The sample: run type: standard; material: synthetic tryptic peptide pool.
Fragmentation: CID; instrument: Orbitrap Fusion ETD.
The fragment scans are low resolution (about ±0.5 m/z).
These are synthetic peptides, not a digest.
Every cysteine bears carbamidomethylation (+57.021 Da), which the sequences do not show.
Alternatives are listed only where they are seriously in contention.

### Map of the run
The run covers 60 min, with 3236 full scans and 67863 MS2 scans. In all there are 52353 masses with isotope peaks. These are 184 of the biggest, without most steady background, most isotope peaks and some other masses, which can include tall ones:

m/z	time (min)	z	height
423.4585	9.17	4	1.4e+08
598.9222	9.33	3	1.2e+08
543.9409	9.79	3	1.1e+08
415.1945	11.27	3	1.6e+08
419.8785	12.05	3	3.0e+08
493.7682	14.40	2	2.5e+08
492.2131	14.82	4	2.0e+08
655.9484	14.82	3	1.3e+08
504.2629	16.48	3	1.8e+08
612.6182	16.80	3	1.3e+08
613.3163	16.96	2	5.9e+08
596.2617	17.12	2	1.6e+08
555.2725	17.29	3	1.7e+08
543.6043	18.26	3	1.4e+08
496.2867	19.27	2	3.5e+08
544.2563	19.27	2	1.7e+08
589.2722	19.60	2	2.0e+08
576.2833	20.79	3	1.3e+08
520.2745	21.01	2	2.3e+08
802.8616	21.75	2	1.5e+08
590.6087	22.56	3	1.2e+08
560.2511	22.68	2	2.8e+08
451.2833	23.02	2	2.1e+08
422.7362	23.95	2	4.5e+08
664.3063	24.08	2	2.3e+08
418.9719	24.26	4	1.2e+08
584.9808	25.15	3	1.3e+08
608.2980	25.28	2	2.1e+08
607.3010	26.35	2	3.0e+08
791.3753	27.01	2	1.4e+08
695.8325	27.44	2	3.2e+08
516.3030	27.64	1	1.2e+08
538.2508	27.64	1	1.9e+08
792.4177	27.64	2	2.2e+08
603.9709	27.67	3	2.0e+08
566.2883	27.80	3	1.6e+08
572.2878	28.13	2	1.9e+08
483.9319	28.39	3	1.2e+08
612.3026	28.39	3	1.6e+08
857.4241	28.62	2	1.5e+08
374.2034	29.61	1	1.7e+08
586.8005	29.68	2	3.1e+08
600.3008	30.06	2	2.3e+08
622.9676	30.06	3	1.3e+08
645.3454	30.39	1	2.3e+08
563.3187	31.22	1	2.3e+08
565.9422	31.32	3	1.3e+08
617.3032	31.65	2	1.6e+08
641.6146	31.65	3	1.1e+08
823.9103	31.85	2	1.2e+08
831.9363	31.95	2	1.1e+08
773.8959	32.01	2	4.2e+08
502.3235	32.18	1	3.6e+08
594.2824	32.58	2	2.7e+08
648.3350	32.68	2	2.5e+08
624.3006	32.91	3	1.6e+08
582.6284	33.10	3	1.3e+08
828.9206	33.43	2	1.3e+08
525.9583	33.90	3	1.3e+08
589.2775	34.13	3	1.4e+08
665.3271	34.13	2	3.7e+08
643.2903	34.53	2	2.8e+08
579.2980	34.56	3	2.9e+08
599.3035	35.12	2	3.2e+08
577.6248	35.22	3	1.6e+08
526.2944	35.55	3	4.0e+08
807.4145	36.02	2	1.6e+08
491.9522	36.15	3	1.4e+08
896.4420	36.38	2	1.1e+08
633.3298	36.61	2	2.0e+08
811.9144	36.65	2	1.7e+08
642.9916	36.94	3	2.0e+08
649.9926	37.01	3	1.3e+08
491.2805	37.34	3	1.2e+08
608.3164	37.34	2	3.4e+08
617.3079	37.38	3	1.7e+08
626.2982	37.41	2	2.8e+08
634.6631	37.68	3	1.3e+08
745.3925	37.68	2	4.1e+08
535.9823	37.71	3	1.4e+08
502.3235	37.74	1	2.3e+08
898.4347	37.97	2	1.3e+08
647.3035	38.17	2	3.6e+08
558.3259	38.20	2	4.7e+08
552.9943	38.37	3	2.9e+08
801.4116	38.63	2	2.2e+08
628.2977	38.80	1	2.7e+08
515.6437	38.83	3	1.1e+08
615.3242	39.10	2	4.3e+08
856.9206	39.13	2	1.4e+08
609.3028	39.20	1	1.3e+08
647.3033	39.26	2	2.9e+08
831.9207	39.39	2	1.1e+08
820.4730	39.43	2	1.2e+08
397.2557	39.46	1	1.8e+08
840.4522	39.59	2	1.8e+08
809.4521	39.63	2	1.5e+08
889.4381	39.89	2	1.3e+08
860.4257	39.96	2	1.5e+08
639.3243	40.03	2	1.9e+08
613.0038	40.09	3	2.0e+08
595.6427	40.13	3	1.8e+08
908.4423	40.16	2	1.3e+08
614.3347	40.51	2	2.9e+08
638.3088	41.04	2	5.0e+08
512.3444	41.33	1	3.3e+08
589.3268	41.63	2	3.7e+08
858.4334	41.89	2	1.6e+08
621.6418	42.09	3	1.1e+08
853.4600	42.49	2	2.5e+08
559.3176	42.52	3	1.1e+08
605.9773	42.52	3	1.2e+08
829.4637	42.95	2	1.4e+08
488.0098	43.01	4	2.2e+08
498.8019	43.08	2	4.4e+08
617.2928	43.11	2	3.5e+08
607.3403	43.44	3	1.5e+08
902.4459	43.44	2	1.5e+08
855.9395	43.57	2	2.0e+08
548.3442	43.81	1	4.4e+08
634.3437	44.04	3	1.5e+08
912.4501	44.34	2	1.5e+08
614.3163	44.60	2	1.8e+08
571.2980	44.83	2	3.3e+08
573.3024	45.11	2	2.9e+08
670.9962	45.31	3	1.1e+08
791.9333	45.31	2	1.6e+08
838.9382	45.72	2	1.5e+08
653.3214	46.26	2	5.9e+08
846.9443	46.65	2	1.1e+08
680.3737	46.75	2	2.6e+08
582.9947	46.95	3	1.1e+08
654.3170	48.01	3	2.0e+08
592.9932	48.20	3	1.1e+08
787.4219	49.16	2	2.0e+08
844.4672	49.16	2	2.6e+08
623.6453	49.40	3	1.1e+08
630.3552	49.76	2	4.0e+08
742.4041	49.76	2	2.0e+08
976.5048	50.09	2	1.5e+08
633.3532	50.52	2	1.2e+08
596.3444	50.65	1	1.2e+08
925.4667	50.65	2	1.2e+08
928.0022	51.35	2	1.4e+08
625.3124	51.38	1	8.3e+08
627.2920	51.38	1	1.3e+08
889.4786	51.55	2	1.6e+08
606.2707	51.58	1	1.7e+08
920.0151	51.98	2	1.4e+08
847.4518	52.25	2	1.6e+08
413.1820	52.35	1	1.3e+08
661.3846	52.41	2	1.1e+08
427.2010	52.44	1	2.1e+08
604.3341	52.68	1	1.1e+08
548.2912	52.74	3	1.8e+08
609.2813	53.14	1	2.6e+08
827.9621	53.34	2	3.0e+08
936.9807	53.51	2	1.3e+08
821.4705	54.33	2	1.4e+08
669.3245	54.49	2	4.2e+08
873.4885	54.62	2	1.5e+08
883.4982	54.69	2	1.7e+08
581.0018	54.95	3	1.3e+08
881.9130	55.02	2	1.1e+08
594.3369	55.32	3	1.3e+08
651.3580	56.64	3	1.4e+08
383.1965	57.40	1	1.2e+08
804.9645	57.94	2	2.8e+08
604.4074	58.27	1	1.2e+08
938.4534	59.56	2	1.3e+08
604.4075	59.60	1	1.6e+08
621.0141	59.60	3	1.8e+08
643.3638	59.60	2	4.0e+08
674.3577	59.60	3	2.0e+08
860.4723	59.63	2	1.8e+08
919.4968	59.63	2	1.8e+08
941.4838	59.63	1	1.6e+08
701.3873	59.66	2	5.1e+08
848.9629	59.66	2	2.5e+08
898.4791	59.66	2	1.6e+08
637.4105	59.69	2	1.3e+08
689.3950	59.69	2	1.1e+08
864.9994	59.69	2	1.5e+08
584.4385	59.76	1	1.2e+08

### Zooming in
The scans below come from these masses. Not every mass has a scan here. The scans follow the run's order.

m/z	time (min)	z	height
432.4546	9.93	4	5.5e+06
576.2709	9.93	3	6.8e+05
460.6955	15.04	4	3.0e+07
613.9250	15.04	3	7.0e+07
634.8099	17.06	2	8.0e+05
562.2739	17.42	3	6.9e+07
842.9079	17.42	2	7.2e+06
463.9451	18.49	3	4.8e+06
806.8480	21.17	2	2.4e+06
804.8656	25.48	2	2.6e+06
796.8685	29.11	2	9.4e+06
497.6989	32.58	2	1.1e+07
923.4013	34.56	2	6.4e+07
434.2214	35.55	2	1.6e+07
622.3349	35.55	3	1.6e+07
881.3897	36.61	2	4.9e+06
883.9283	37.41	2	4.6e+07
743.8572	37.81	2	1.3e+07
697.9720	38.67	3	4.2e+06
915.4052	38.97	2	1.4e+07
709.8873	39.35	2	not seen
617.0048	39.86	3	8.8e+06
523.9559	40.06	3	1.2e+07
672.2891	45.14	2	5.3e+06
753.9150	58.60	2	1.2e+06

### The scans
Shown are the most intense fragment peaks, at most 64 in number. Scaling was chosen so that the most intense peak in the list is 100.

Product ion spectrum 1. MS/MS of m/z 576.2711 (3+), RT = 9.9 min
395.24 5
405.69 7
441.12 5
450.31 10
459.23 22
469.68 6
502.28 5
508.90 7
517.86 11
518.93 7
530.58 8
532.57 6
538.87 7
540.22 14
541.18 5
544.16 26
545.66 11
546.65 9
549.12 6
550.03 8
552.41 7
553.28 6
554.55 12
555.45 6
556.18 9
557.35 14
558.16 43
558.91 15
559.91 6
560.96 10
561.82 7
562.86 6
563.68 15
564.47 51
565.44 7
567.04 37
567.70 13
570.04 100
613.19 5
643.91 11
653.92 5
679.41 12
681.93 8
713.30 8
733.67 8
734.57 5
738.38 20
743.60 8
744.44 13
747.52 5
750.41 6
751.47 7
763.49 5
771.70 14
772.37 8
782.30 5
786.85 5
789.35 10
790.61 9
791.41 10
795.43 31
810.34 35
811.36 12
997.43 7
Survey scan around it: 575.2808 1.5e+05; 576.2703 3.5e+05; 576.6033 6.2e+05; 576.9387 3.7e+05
Top candidate: HNIHTGEKPYECNK 99%
Ions assigned: 810.34 (y6), 795.43 (y13++), 459.23 (b8++), 738.38 (y12++), 811.36 (y6 M+1), 450.31 (b8-H2O++), 789.35 (b7), 550.03 (y4), 681.93 (y11++), 713.30 (y5), 469.68 (y7++), 502.28 (b4), 395.24 (b7++), 653.92 (b11++)

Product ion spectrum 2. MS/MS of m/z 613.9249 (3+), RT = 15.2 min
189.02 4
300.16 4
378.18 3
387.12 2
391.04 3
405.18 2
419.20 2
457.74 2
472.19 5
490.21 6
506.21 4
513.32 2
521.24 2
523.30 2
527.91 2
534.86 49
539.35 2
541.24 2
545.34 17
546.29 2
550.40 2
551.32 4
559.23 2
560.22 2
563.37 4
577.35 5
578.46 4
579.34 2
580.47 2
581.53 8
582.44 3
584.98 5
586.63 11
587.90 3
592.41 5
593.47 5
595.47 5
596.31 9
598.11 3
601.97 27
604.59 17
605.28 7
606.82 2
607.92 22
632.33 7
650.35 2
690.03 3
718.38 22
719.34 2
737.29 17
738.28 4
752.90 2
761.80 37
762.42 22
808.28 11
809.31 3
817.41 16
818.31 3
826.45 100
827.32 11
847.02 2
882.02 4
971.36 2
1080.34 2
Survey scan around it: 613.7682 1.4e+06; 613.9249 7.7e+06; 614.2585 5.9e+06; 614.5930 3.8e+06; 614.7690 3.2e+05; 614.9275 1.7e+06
Top candidate: STESGDAFHGEQM[Oxidation]HYK 95%
Ions assigned: 826.45 (y14++), 761.80 (y13++), 718.38 (y12++), 607.92 (precursor-H2O+++), 545.34 (y14-H2O+++), 817.41 (y14-H2O++), 632.33 (y10++), 189.02 (b2), 300.16 (b3-H2O), 690.03 (y11++), 559.23 (b6-H2O), 971.36 (b10-H2O), 405.18 (b4)

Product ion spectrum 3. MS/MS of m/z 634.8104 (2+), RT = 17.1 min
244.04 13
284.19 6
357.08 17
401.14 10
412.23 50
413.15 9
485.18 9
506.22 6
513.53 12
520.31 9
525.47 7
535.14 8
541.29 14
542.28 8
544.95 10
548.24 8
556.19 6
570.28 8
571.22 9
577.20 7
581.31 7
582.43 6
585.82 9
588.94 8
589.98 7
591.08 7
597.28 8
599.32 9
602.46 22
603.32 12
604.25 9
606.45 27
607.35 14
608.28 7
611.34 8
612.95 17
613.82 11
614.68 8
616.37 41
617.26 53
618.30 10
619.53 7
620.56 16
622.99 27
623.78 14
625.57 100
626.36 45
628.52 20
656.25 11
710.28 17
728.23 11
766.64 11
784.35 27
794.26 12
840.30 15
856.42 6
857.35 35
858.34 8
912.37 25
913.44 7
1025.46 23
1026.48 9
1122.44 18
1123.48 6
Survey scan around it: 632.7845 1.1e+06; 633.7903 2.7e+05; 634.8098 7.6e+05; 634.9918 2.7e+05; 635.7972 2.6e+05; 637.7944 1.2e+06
Top candidate: NELQQDEPPAK 99%
Ions assigned: 625.57 (precursor-H2O++), 412.23 (y4), 857.35 (b7), 784.35 (y7), 912.37 (y8), 1025.46 (y9), 1122.44 (b10), 357.08 (b3), 710.28 (b6-H2O), 840.30 (b7-NH3), 541.29 (y5), 244.04 (b2), 728.23 (b6), 656.25 (y6), 1026.48 (y9 M+1), 485.18 (b4), 413.15 (y4 M+1), 858.34 (b7 M+1), 913.44 (y8 M+1), 1123.48 (b10 M+1)

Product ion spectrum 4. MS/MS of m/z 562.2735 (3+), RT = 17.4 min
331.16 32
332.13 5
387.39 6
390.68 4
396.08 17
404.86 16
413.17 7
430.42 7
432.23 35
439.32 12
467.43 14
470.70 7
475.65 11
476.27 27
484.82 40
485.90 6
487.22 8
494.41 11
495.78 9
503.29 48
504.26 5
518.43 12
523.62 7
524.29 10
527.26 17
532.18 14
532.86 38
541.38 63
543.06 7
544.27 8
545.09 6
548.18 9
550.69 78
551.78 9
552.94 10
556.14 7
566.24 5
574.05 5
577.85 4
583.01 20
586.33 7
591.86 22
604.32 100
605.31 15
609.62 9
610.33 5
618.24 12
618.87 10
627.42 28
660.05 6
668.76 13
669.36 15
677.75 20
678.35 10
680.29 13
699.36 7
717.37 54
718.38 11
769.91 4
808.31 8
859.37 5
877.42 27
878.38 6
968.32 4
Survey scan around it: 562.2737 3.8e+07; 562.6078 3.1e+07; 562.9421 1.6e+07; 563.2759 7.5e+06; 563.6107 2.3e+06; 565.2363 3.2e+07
Top candidate: GGHNTVNQCLTATPSK 99%
Ions assigned: 604.32 (y6), 541.38 (b10++), 717.37 (y7), 503.29 (y5), 484.82 (b9++), 432.23 (y4), 331.16 (y3), 627.42 (b12++), 877.42 (y8), 591.86 (b11++), 677.75 (b13++), 404.86 (b8++), 605.31 (y6 M+1), 532.18 (b10-H2O++), 668.76 (b13-H2O++), 680.29 (b7), 618.24 (b12-H2O++), 439.32 (y8++), 494.41 (y9-H2O++), 718.38 (y7 M+1), 475.65 (b9-H2O++), 548.18 (b6-H2O), 808.31 (b8), 699.36 (y7-H2O), 586.33 (y6-H2O), 878.38 (y8 M+1), 504.26 (y5 M+1), 859.37 (y8-H2O), 566.24 (b6), 968.32 (b9), 769.91 (b15++)

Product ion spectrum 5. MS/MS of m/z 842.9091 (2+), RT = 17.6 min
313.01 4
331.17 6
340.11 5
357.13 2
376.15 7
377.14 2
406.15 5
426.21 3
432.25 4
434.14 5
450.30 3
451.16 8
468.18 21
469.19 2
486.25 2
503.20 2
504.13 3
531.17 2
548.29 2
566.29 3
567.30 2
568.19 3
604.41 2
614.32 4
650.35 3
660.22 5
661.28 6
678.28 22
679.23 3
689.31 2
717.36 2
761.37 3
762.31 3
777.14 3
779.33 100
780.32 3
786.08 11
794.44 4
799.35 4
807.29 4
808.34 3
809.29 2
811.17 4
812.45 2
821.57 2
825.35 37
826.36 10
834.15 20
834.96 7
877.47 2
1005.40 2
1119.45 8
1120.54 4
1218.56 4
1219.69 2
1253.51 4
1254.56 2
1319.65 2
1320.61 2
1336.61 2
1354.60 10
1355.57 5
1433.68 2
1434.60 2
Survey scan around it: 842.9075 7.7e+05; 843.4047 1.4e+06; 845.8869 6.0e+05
Same neutral mass as scan 4, at another charge and at about the same time. Shared peaks include scan 4's b6, b8, y3, y4, y5, y6, y7 and y8.
Top candidate: GGHNTVNQCLTATPSK 99%
Ions assigned: 678.28 (b13++), 834.15 (precursor-H2O++), 786.08 (y14++), 1354.60 (b13), 1119.45 (y10), 331.17 (y3), 1355.57 (b13 M+1), 1120.54 (y10 M+1), 1253.51 (b12), 432.25 (y4), 1218.56 (y11), 450.30 (b5-NH3), 808.34 (b8), 566.29 (b6), 877.47 (y8), 604.41 (y6), 809.29 (b8 M+1), 1336.61 (b13-H2O), 548.29 (b6-H2O), 1005.40 (y9), 1219.69 (y11 M+1), 1254.56 (b12 M+1), 1319.65 (y12), 717.36 (y7), 486.25 (y5-NH3), 503.20 (y5)

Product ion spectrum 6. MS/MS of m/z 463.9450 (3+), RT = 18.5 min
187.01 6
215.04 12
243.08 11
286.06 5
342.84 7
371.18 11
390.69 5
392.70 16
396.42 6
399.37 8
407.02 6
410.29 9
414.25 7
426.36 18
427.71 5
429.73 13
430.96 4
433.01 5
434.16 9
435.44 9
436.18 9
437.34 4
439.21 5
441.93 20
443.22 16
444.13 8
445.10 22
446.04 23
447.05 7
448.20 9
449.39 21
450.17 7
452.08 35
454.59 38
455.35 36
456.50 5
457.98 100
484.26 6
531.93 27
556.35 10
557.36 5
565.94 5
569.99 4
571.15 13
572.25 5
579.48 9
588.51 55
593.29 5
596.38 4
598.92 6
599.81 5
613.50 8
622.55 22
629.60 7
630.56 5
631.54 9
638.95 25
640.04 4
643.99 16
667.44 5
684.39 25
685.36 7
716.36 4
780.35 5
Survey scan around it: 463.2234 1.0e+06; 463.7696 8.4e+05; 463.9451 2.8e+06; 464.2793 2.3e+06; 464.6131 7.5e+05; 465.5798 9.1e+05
Top candidate: LTIHKIIHTGEK 90%
Ions assigned: 457.98 (precursor-H2O+++), 588.51 (y10++), 531.93 (y9++), 684.39 (y6), 638.95 (y11++), 622.55 (b11++), 426.36 (y11+++), 392.70 (y10+++), 571.15 (y5), 215.04 (b2), 410.29 (b7++), 434.16 (y4), 399.37 (y7++), 685.36 (y6 M+1), 342.84 (y6++), 187.01 (a2), 572.25 (y5 M+1), 593.29 (b5)

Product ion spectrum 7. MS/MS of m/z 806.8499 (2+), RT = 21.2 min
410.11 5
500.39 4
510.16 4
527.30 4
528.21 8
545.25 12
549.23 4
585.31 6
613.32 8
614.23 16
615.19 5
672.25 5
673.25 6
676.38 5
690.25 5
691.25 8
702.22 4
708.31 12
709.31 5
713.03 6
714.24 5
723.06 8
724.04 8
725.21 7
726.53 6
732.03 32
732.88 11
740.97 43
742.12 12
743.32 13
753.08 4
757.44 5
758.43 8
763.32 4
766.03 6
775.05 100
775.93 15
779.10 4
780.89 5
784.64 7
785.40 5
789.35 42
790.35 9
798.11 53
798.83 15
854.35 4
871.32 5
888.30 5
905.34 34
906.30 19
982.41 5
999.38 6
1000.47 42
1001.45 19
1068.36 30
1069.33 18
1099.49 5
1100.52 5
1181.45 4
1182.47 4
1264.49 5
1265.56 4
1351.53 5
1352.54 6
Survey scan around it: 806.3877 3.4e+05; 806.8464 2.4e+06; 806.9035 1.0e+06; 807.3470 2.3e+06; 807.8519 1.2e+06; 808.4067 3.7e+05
Top candidate: STENLYYQHQSEN 99%
Ions assigned: 798.11 (precursor-H2O++), 740.97 (b12++), 905.34 (y7), 1068.36 (y8), 906.30 (y7 M+1), 1069.33 (y8 M+1), 614.23 (y5), 798.83 (precursor-NH3++), 545.25 (b5), 708.31 (b6), 691.25 (b6-NH3), 528.21 (b5-NH3), 999.38 (b8), 871.32 (b7), 1351.53 (b11), 709.31 (b6 M+1), 888.30 (y7-NH3), 982.41 (b8-NH3), 1264.49 (b10), 690.25 (b6-H2O), 615.19 (y5 M+1), 854.35 (b7-NH3), 1181.45 (y9), 1265.56 (b10 M+1), 763.32 (y12++), 527.30 (b5-H2O)

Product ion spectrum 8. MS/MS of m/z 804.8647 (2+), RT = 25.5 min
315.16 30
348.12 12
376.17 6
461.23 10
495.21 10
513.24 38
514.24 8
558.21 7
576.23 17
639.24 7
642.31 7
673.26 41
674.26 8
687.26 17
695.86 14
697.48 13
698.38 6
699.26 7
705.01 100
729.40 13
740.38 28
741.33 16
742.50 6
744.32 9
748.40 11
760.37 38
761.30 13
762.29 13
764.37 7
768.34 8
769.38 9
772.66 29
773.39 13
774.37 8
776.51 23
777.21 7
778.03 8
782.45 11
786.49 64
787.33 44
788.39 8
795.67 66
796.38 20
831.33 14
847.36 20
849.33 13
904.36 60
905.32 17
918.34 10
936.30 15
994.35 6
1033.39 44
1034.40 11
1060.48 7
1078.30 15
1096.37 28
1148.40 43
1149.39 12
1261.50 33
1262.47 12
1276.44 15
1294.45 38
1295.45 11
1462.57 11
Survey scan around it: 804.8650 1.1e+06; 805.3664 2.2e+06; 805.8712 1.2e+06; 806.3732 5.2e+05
Top candidate: SLM[Oxidation]LDEGSSCPTPAK 99%
Ions assigned: 705.01 (y13++), 795.67 (precursor-H2O++), 904.36 (y9), 1033.39 (y10), 1148.40 (y11), 673.26 (y6), 513.24 (y5), 760.37 (y7), 1294.45 (b12), 1261.50 (y12), 315.16 (y3), 1096.37 (b10), 847.36 (y8), 576.23 (b5), 905.32 (y9 M+1), 687.26 (b6-H2O), 1276.44 (b12-H2O), 936.30 (b9), 1078.30 (b10-H2O), 695.86 (y13-H2O++), 831.33 (b8-H2O), 849.33 (b8), 762.29 (b7), 1262.47 (y12 M+1), 1149.39 (y11 M+1), 348.12 (b3), 1034.40 (y10 M+1), 1462.57 (b14), 1295.45 (b12 M+1), 495.21 (y5-H2O), 918.34 (b9-H2O), 461.23 (b4), 744.32 (b7-H2O), 674.26 (y6 M+1), 514.24 (y5 M+1), 558.21 (b5-H2O)

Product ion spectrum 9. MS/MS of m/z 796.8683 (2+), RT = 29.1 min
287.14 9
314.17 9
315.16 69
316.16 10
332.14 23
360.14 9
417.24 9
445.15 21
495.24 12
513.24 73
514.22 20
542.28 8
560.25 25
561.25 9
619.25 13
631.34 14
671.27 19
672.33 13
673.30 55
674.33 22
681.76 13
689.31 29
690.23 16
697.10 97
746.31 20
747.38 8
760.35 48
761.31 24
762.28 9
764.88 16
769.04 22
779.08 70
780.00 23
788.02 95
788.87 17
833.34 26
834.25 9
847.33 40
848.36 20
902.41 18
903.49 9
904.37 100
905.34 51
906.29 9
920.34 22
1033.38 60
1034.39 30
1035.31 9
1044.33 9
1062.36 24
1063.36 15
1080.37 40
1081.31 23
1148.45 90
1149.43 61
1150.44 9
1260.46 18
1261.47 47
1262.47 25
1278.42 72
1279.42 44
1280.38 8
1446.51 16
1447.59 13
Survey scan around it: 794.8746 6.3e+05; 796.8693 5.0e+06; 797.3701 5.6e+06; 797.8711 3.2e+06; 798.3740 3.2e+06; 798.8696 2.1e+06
Relative to scan 8, the neutral mass is about 15.99 Da lighter. Shared peaks include that scan's y5, y6, y7, y8, y9, y10, y11 and y12. Shifted by that mass: scan 8's b3 to 332.14, b4 to 445.15, b5 to 560.25, b7 to 746.31, b8 to 833.34.
Top candidate: SLMLDEGSSCPTPAK 99%
Ions assigned: 904.37 (y9), 697.10 (y13++), 788.02 (precursor-H2O++), 1148.45 (y11), 513.24 (y5), 1278.42 (b12), 315.16 (y3), 1149.43 (y11 M+1), 1033.38 (y10), 673.30 (y6), 905.34 (y9 M+1), 760.35 (y7), 1261.47 (y12), 1279.42 (b12 M+1), 1080.37 (b10), 847.33 (y8), 1034.39 (y10 M+1), 689.31 (b6), 833.34 (b8), 1262.47 (y12 M+1), 560.25 (b5), 761.31 (y7 M+1), 1062.36 (b10-H2O), 332.14 (b3), 1081.31 (b10 M+1), 674.33 (y6 M+1), 920.34 (b9), 445.15 (b4), 848.36 (y8 M+1), 746.31 (b7), 514.22 (y5 M+1), 671.27 (b6-H2O), 902.41 (b9-H2O), 1260.46 (b12-H2O), 1446.51 (b14), 690.23 (b6 M+1), 1063.36 (b10-H2O M+1), 631.34 (y12++), 1447.59 (b14 M+1), 495.24 (y5-H2O), 561.25 (b5 M+1), 903.49 (b9-H2O M+1), 314.17 (b3-H2O), 834.25 (b8 M+1), 417.24 (a4), 542.28 (b5-H2O), 747.38 (b7 M+1)

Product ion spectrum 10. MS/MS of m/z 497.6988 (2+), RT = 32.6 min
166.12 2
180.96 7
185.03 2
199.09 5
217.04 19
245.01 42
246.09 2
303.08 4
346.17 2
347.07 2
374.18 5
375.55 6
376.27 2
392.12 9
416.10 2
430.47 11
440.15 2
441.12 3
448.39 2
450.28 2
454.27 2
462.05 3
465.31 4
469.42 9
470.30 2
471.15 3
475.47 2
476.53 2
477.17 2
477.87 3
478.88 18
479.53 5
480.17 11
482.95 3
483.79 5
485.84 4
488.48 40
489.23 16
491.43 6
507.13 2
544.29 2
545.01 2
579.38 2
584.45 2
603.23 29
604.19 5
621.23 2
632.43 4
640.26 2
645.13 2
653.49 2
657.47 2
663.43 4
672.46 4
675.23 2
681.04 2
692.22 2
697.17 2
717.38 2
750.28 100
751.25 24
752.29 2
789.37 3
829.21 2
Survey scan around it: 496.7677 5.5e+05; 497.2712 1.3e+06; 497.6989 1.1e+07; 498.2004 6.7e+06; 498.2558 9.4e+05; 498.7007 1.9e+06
Top candidate: unidentified

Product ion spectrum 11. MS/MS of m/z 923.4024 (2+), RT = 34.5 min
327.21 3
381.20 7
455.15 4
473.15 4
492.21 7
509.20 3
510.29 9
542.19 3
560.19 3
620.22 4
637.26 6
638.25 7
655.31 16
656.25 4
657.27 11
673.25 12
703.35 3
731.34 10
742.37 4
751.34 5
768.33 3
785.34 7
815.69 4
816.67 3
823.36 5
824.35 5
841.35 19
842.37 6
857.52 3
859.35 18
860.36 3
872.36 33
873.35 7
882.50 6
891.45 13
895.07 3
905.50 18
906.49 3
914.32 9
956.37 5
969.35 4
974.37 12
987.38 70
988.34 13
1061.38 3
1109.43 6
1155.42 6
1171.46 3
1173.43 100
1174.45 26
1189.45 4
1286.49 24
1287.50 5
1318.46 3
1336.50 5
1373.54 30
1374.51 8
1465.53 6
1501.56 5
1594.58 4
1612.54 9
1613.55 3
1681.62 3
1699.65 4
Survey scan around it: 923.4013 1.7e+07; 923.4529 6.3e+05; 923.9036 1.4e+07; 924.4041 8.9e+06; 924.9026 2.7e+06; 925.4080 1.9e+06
Top candidate: GGTEQSLWDSQM[Oxidation]EFSK 99%
Ions assigned: 1173.43 (y9), 987.38 (y8), 872.36 (y7), 1373.54 (y11), 1174.45 (y9 M+1), 1286.49 (y10), 841.35 (b8-H2O), 859.35 (b8), 655.31 (b7-H2O), 988.34 (y8 M+1), 673.25 (b7), 974.37 (b9), 657.27 (y5), 1612.54 (b14), 510.29 (y4), 914.32 (precursor-H2O++), 1374.51 (y11 M+1), 785.34 (y6), 381.20 (y3), 873.35 (y7 M+1), 492.21 (y4-H2O), 1465.53 (b13), 1155.42 (y9-H2O), 1501.56 (y12), 751.34 (y12++), 956.37 (b9-H2O), 1287.50 (y10 M+1), 1336.50 (b12), 1189.45 (b11), 1594.58 (b14-H2O), 455.15 (b5-H2O), 969.35 (y8-H2O), 473.15 (b5), 1699.65 (b15), 542.19 (b6-H2O), 768.33 (y6-NH3), 860.36 (b8 M+1), 1061.38 (b10), 327.21 (b4-H2O), 560.19 (b6), 895.07 (y15++), 1318.46 (b12-H2O), 1681.62 (b15-H2O), 1171.46 (b11-H2O)

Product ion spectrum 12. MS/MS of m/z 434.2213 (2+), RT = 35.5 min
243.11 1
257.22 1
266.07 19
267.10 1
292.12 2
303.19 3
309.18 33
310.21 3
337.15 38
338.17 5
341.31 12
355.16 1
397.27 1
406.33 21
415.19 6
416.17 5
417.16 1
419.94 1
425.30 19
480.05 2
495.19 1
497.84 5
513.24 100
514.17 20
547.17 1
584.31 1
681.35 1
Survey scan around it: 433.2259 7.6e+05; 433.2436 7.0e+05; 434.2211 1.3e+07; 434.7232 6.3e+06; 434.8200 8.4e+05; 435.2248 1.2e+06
Top candidate: EGPAPLHF 99%
Ions assigned: 513.24 (y4), 337.15 (b4-H2O), 514.17 (y4 M+1), 425.30 (precursor-H2O++), 266.07 (b3-H2O), 341.31 (y6++), 303.19 (y2), 355.16 (b4)

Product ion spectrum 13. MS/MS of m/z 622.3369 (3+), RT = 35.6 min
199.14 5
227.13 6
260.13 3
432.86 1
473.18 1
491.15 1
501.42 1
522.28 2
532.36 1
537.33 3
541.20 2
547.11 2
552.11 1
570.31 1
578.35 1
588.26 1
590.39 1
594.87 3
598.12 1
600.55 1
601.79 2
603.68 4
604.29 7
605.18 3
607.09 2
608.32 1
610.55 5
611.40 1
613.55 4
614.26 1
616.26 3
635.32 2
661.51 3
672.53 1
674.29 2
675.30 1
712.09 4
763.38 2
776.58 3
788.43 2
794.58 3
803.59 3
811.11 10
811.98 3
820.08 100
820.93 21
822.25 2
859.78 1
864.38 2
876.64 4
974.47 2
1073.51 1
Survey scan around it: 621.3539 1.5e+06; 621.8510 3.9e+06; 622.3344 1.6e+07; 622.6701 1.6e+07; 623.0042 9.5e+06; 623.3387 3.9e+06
Top candidate: IISETSKIETQIM[Oxidation]DIK 99%
Ions assigned: 820.08 (y14++), 811.11 (y14-H2O++), 227.13 (b2), 199.14 (a2), 712.09 (y12++), 876.64 (y15++), 661.51 (y11++), 776.58 (y13++), 260.13 (y2), 803.59 (b14++), 522.28 (y4), 635.32 (y5)

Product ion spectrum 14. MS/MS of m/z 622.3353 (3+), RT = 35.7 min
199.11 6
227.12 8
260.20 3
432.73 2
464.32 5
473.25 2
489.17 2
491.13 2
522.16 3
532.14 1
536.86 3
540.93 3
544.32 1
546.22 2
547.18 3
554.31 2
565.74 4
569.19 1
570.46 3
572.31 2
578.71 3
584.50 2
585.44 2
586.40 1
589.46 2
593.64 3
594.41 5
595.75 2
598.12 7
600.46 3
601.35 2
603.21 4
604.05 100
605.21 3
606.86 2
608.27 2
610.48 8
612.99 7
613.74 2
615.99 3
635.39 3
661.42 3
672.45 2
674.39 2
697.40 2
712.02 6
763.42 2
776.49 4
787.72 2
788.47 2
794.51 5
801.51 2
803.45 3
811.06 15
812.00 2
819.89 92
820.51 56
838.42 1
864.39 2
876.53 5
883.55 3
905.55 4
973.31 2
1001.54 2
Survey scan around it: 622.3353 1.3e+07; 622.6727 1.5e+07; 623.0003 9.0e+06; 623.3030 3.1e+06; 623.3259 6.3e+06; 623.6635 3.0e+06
Same precursor as scan 13 and at about the same time. Shared peaks include that scan's y2, y4, y5, y11++, y12++, y13++, y14++ and y15++.
Top candidate: IISETSKIETQIM[Oxidation]DIK 99%
Ions assigned: 819.89 (y14++), 811.06 (y14-H2O++), 227.12 (b2), 199.11 (a2), 712.02 (y12++), 876.53 (y15++), 776.49 (y13++), 615.99 (b11++), 661.42 (y11++), 803.45 (b14++), 260.20 (y2), 522.16 (y4), 635.39 (y5), 864.39 (y7)

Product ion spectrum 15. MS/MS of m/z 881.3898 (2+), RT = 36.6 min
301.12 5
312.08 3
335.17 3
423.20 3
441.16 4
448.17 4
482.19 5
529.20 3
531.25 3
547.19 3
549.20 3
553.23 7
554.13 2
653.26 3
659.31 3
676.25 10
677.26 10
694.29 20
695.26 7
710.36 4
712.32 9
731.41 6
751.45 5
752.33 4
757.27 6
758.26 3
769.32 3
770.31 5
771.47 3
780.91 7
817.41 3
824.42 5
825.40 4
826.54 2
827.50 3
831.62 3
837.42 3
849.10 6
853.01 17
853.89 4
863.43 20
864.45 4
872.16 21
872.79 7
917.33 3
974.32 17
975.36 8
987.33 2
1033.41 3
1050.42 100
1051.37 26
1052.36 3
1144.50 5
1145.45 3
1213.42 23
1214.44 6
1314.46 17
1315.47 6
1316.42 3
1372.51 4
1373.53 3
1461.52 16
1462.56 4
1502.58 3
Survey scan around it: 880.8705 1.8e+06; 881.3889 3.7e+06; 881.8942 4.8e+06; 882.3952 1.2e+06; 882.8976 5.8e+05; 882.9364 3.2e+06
Top candidate: NSVFTYPENGTDDFR 99%
Ions assigned: 1050.42 (y9), 1051.37 (y9 M+1), 1213.42 (y10), 872.16 (precursor-H2O++), 694.29 (b6-H2O), 1314.46 (y11), 1461.52 (y12), 712.32 (b6), 780.91 (y13++), 1315.47 (y11 M+1), 1214.44 (y10 M+1), 731.41 (y12++), 301.12 (b3), 1462.56 (y12 M+1), 710.36 (y6), 448.17 (b4), 549.20 (b5), 1033.41 (y9-NH3), 531.25 (b5-H2O), 653.26 (y5)

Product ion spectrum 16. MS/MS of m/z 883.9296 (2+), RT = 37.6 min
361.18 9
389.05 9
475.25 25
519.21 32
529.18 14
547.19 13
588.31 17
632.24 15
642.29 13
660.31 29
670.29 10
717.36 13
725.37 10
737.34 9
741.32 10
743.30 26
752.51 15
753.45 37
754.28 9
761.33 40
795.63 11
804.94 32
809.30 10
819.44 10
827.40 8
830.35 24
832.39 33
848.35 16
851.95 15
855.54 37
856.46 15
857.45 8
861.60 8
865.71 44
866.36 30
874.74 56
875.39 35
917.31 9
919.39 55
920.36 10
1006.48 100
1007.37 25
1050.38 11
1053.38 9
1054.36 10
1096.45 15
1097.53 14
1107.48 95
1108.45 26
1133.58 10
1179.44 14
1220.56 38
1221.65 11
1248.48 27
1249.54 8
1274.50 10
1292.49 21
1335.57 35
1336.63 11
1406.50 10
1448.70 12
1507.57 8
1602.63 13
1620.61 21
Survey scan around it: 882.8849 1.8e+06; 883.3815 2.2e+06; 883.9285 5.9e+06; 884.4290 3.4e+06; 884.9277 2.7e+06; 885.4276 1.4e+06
Top candidate: SACLDLTSSDELNTIK 99%
Ions assigned: 1006.48 (y9), 1107.48 (y10), 874.74 (precursor-H2O++), 919.39 (y8), 761.33 (b7), 1220.56 (y11), 1335.57 (y12), 832.39 (y7), 804.94 (y14++), 519.21 (a5), 660.31 (b6), 1108.45 (y10 M+1), 743.30 (b7-H2O), 1007.37 (y9 M+1), 475.25 (y4), 830.35 (b8-H2O), 1292.49 (b12), 1620.61 (b15), 588.31 (y5), 848.35 (b8), 632.24 (a6), 1179.44 (b11), 529.18 (b5-H2O), 717.36 (y6), 642.29 (b6-H2O), 1602.63 (b15-H2O), 547.19 (b5), 1448.70 (y13), 1050.38 (b10), 1221.65 (y11 M+1), 1336.63 (y12 M+1), 1274.50 (b12-H2O), 920.36 (y8 M+1), 1406.50 (b13), 917.31 (b9-H2O), 361.18 (y3), 1507.57 (b14)

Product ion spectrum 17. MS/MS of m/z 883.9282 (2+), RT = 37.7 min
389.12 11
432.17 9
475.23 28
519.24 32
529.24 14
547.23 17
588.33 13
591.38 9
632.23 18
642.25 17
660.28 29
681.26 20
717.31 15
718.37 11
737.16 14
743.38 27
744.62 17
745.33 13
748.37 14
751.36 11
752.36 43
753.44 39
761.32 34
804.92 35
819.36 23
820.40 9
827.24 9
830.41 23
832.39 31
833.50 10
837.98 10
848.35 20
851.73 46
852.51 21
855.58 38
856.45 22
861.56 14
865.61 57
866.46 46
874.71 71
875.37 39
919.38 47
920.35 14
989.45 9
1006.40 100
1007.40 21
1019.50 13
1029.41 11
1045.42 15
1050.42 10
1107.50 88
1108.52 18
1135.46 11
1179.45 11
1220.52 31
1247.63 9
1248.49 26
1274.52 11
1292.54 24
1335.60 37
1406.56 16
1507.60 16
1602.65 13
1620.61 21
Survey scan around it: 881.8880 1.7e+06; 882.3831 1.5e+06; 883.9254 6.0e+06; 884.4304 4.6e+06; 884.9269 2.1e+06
The same precursor as scan 16 and at about the same time. Shared peaks include that scan's y6, y7, y8, y9, y10, y11, y12 and y14++.
Top candidate: SACLDLTSSDELNTIK 99%
Ions assigned: 1006.40 (y9), 1107.50 (y10), 874.71 (precursor-H2O++), 919.38 (y8), 1335.60 (y12), 804.92 (y14++), 761.32 (b7), 832.39 (y7), 1220.52 (y11), 660.28 (b6), 475.23 (y4), 743.38 (b7-H2O), 1292.54 (b12), 830.41 (b8-H2O), 1007.40 (y9 M+1), 1620.61 (b15), 848.35 (b8), 1108.52 (y10 M+1), 632.23 (a6), 547.23 (b5), 642.25 (b6-H2O), 1406.56 (b13), 1507.60 (b14), 717.31 (y6), 529.24 (b5-H2O), 920.35 (y8 M+1), 588.33 (y5), 1602.65 (b15-H2O), 1179.45 (b11), 1274.52 (b12-H2O), 833.50 (y7 M+1), 1050.42 (b10), 432.17 (b4), 989.45 (y9-NH3)

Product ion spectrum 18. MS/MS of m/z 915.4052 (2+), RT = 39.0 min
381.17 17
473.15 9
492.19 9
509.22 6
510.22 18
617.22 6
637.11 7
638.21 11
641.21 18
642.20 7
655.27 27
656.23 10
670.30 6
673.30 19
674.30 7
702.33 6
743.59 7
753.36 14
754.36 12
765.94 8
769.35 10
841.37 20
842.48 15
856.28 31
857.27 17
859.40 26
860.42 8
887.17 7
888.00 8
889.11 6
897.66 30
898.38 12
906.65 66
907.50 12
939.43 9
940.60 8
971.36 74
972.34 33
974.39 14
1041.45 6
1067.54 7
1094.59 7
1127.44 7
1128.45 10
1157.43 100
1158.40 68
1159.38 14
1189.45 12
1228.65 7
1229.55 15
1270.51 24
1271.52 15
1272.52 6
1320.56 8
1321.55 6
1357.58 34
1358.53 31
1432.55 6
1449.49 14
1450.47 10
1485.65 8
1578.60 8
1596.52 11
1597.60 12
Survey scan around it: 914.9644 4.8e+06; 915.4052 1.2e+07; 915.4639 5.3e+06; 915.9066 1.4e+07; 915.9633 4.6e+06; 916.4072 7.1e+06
Relative to scan 11, this peptide measures about 15.99 Da lighter. Recurring here: scan 11's b5, b7, b8, b9, b11, y3 and y4. Moved by the same mass: scan 11's b12 to 1320.56, b13 to 1449.49, b14 to 1596.52, y5 to 641.21, y6 to 769.35.
Top candidate: GGTEQSLWDSQMEFSK 99%
Ions assigned: 1157.43 (y9), 971.36 (y8), 1158.40 (y9 M+1), 906.65 (precursor-H2O++), 1357.58 (y11), 972.34 (y8 M+1), 1358.53 (y11 M+1), 856.28 (y7), 655.27 (b7-H2O), 859.40 (b8), 1270.51 (y10), 841.37 (b8-H2O), 673.30 (b7), 510.22 (y4), 641.21 (y5), 381.17 (y3), 857.27 (y7 M+1), 1271.52 (y10 M+1), 974.39 (b9), 1449.49 (b13), 1189.45 (b11), 1596.52 (b14), 1450.47 (b13 M+1), 769.35 (y6), 473.15 (b5), 492.19 (y4-H2O), 1320.56 (b12), 1485.65 (y12), 860.42 (b8 M+1), 1578.60 (b14-H2O), 642.20 (y5 M+1), 743.59 (y12++), 674.30 (b7 M+1), 670.30 (y11-H2O++), 1321.55 (b12 M+1), 1432.55 (b13-NH3)

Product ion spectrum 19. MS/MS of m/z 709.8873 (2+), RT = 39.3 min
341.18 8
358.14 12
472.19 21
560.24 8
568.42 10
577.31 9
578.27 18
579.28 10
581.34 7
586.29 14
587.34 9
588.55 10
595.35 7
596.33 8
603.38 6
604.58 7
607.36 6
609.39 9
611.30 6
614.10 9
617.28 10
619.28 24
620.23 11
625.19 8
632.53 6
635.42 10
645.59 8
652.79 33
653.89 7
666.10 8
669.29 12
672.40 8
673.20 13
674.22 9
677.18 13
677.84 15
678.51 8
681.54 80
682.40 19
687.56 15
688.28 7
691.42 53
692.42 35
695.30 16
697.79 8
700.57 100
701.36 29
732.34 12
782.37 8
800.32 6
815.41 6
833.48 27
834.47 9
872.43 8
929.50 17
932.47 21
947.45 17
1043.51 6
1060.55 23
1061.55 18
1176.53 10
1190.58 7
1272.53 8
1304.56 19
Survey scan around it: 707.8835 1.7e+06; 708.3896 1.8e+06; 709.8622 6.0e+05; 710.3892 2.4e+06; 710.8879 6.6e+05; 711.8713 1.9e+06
Top candidate: SGTIQVTLFNPNK 99%
Ions assigned: 700.57 (precursor-H2O++), 833.48 (y7), 619.28 (y5), 1060.55 (y9), 472.19 (y4), 932.47 (y8), 947.45 (b9), 929.50 (b9-H2O), 586.29 (b6), 732.34 (y6), 669.29 (b7-H2O), 358.14 (y3), 620.23 (y5 M+1), 834.47 (y7 M+1), 782.37 (b8-H2O), 341.18 (b4-H2O or y3-NH3), 1272.53 (b12), 815.41 (y7-H2O), 800.32 (b8)

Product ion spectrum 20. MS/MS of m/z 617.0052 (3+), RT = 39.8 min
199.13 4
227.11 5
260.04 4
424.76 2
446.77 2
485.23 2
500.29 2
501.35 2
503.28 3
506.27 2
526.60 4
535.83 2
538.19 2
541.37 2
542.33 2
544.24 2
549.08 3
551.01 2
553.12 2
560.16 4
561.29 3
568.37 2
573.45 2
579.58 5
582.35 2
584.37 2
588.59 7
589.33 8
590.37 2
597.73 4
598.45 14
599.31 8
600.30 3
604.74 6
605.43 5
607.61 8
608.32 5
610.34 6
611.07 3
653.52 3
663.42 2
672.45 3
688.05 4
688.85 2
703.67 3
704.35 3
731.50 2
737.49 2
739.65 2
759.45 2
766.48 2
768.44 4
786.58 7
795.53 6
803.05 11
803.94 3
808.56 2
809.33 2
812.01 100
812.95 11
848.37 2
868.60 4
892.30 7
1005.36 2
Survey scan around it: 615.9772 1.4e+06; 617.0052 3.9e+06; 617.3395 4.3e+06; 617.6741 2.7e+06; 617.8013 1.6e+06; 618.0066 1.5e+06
Relative to scan 14, the neutral mass is about 15.99 Da lighter. Shared peaks include that scan's b2. Moved by the same mass, divided by the ion's charge: that scan's b14++ to 795.53, y4 to 506.27, y7 to 848.37, y11++ to 653.52, y13++ to 768.44.
Top candidate: IISETSKIETQIMDIK 99%
Ions assigned: 812.01 (y14++), 803.05 (y14-H2O++), 795.53 (b14++), 227.11 (b2), 868.60 (y15++), 199.13 (a2), 768.44 (y13++), 672.45 (b12++), 653.52 (y11++), 506.27 (y4), 848.37 (y7), 501.35 (b9++)

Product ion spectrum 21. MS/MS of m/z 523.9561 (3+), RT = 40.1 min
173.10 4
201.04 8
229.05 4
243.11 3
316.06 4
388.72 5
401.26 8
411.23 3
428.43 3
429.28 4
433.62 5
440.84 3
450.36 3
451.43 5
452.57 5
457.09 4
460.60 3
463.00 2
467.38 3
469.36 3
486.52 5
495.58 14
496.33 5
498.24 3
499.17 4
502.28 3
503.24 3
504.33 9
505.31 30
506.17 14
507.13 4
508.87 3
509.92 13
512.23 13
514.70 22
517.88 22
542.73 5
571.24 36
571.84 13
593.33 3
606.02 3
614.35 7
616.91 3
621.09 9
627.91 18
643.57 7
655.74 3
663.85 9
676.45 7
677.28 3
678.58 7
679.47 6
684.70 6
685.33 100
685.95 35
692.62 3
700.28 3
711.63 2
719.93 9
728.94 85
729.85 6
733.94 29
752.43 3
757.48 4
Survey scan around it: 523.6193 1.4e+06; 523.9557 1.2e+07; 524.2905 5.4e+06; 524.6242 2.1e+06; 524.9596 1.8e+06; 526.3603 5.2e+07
Top candidate: LSDIGFGKLETYVK 99%
Ions assigned: 685.33 (y12++), 728.94 (y13++), 571.24 (y10++), 627.91 (y11++), 719.93 (y13-H2O++), 201.04 (b2), 316.06 (b3), 173.10 (a2), 429.28 (b4), 752.43 (y6)

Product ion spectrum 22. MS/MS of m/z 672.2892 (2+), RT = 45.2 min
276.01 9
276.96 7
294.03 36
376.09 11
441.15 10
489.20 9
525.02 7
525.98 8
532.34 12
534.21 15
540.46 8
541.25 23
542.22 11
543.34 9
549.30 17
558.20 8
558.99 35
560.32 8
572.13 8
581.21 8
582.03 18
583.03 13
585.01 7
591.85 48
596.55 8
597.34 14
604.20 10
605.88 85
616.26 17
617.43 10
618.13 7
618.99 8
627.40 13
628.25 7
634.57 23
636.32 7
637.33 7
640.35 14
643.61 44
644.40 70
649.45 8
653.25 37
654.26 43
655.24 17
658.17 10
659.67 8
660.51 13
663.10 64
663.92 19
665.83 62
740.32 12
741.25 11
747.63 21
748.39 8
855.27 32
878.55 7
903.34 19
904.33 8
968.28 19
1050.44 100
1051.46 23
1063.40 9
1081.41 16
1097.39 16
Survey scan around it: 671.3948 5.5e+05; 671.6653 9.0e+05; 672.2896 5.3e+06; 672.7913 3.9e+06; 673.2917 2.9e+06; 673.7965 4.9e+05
Top candidate: FDLINHYFCD 99%
Ions assigned: 1050.44 (b8), 605.88 (b9++), 663.10 (precursor-H2O++), 294.03 (y2), 855.27 (y6), 1051.46 (b8 M+1), 541.25 (y8++), 968.28 (y7), 903.34 (b7), 1081.41 (y8), 740.32 (b6), 741.25 (y5), 376.09 (b3), 604.20 (y4), 441.15 (y3), 1063.40 (y8-H2O), 276.01 (y2-H2O), 489.20 (b4), 904.33 (b7 M+1)

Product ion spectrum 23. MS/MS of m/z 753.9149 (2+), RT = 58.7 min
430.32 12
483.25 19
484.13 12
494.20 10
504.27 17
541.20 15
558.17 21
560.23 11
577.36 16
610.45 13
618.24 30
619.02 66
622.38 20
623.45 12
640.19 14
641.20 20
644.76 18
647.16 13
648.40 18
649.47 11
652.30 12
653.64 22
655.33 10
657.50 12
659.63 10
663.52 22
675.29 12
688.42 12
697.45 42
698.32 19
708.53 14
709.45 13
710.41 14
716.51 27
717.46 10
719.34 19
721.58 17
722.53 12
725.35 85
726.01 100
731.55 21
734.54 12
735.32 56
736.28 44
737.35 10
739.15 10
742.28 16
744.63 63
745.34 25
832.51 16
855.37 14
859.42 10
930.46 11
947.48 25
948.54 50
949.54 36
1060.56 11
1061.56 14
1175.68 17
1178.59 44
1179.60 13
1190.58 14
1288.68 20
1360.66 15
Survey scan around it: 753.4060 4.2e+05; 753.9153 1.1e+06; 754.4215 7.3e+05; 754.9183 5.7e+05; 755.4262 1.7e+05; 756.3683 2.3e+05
Top candidate: AM[Oxidation]LDLDLAAFLAVK 99%
Ions assigned: 744.63 (precursor-H2O++), 947.48 (y9), 1288.68 (y12), 719.34 (y7), 648.40 (y6), 1175.68 (y11), 832.51 (y8), 577.36 (y5), 1360.66 (b13), 1190.58 (b11), 647.16 (a6), 675.29 (b6), 430.32 (y4), 560.23 (b5), 1060.56 (y10), 930.46 (b9), 859.42 (b8)

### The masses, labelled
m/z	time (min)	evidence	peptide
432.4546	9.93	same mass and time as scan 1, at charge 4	HNIHTGEKPYECNK
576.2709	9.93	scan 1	HNIHTGEKPYECNK
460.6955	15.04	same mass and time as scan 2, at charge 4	STESGDAFHGEQM[Oxidation]HYK
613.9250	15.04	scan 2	STESGDAFHGEQM[Oxidation]HYK
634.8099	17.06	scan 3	NELQQDEPPAK
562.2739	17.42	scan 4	GGHNTVNQCLTATPSK
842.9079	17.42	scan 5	GGHNTVNQCLTATPSK
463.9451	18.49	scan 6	LTIHKIIHTGEK
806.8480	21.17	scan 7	STENLYYQHQSEN
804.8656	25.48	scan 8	SLM[Oxidation]LDEGSSCPTPAK
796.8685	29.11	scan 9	SLMLDEGSSCPTPAK
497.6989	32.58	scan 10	unassigned
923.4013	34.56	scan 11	GGTEQSLWDSQM[Oxidation]EFSK
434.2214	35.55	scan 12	EGPAPLHF
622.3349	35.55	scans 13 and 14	IISETSKIETQIM[Oxidation]DIK
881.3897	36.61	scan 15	NSVFTYPENGTDDFR
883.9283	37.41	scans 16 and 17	SACLDLTSSDELNTIK
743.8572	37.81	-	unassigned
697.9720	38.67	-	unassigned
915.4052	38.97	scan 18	GGTEQSLWDSQMEFSK
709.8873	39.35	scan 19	SGTIQVTLFNPNK
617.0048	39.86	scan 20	IISETSKIETQIMDIK
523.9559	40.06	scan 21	LSDIGFGKLETYVK
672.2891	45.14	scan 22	FDLINHYFCD
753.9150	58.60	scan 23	AM[Oxidation]LDLDLAAFLAVK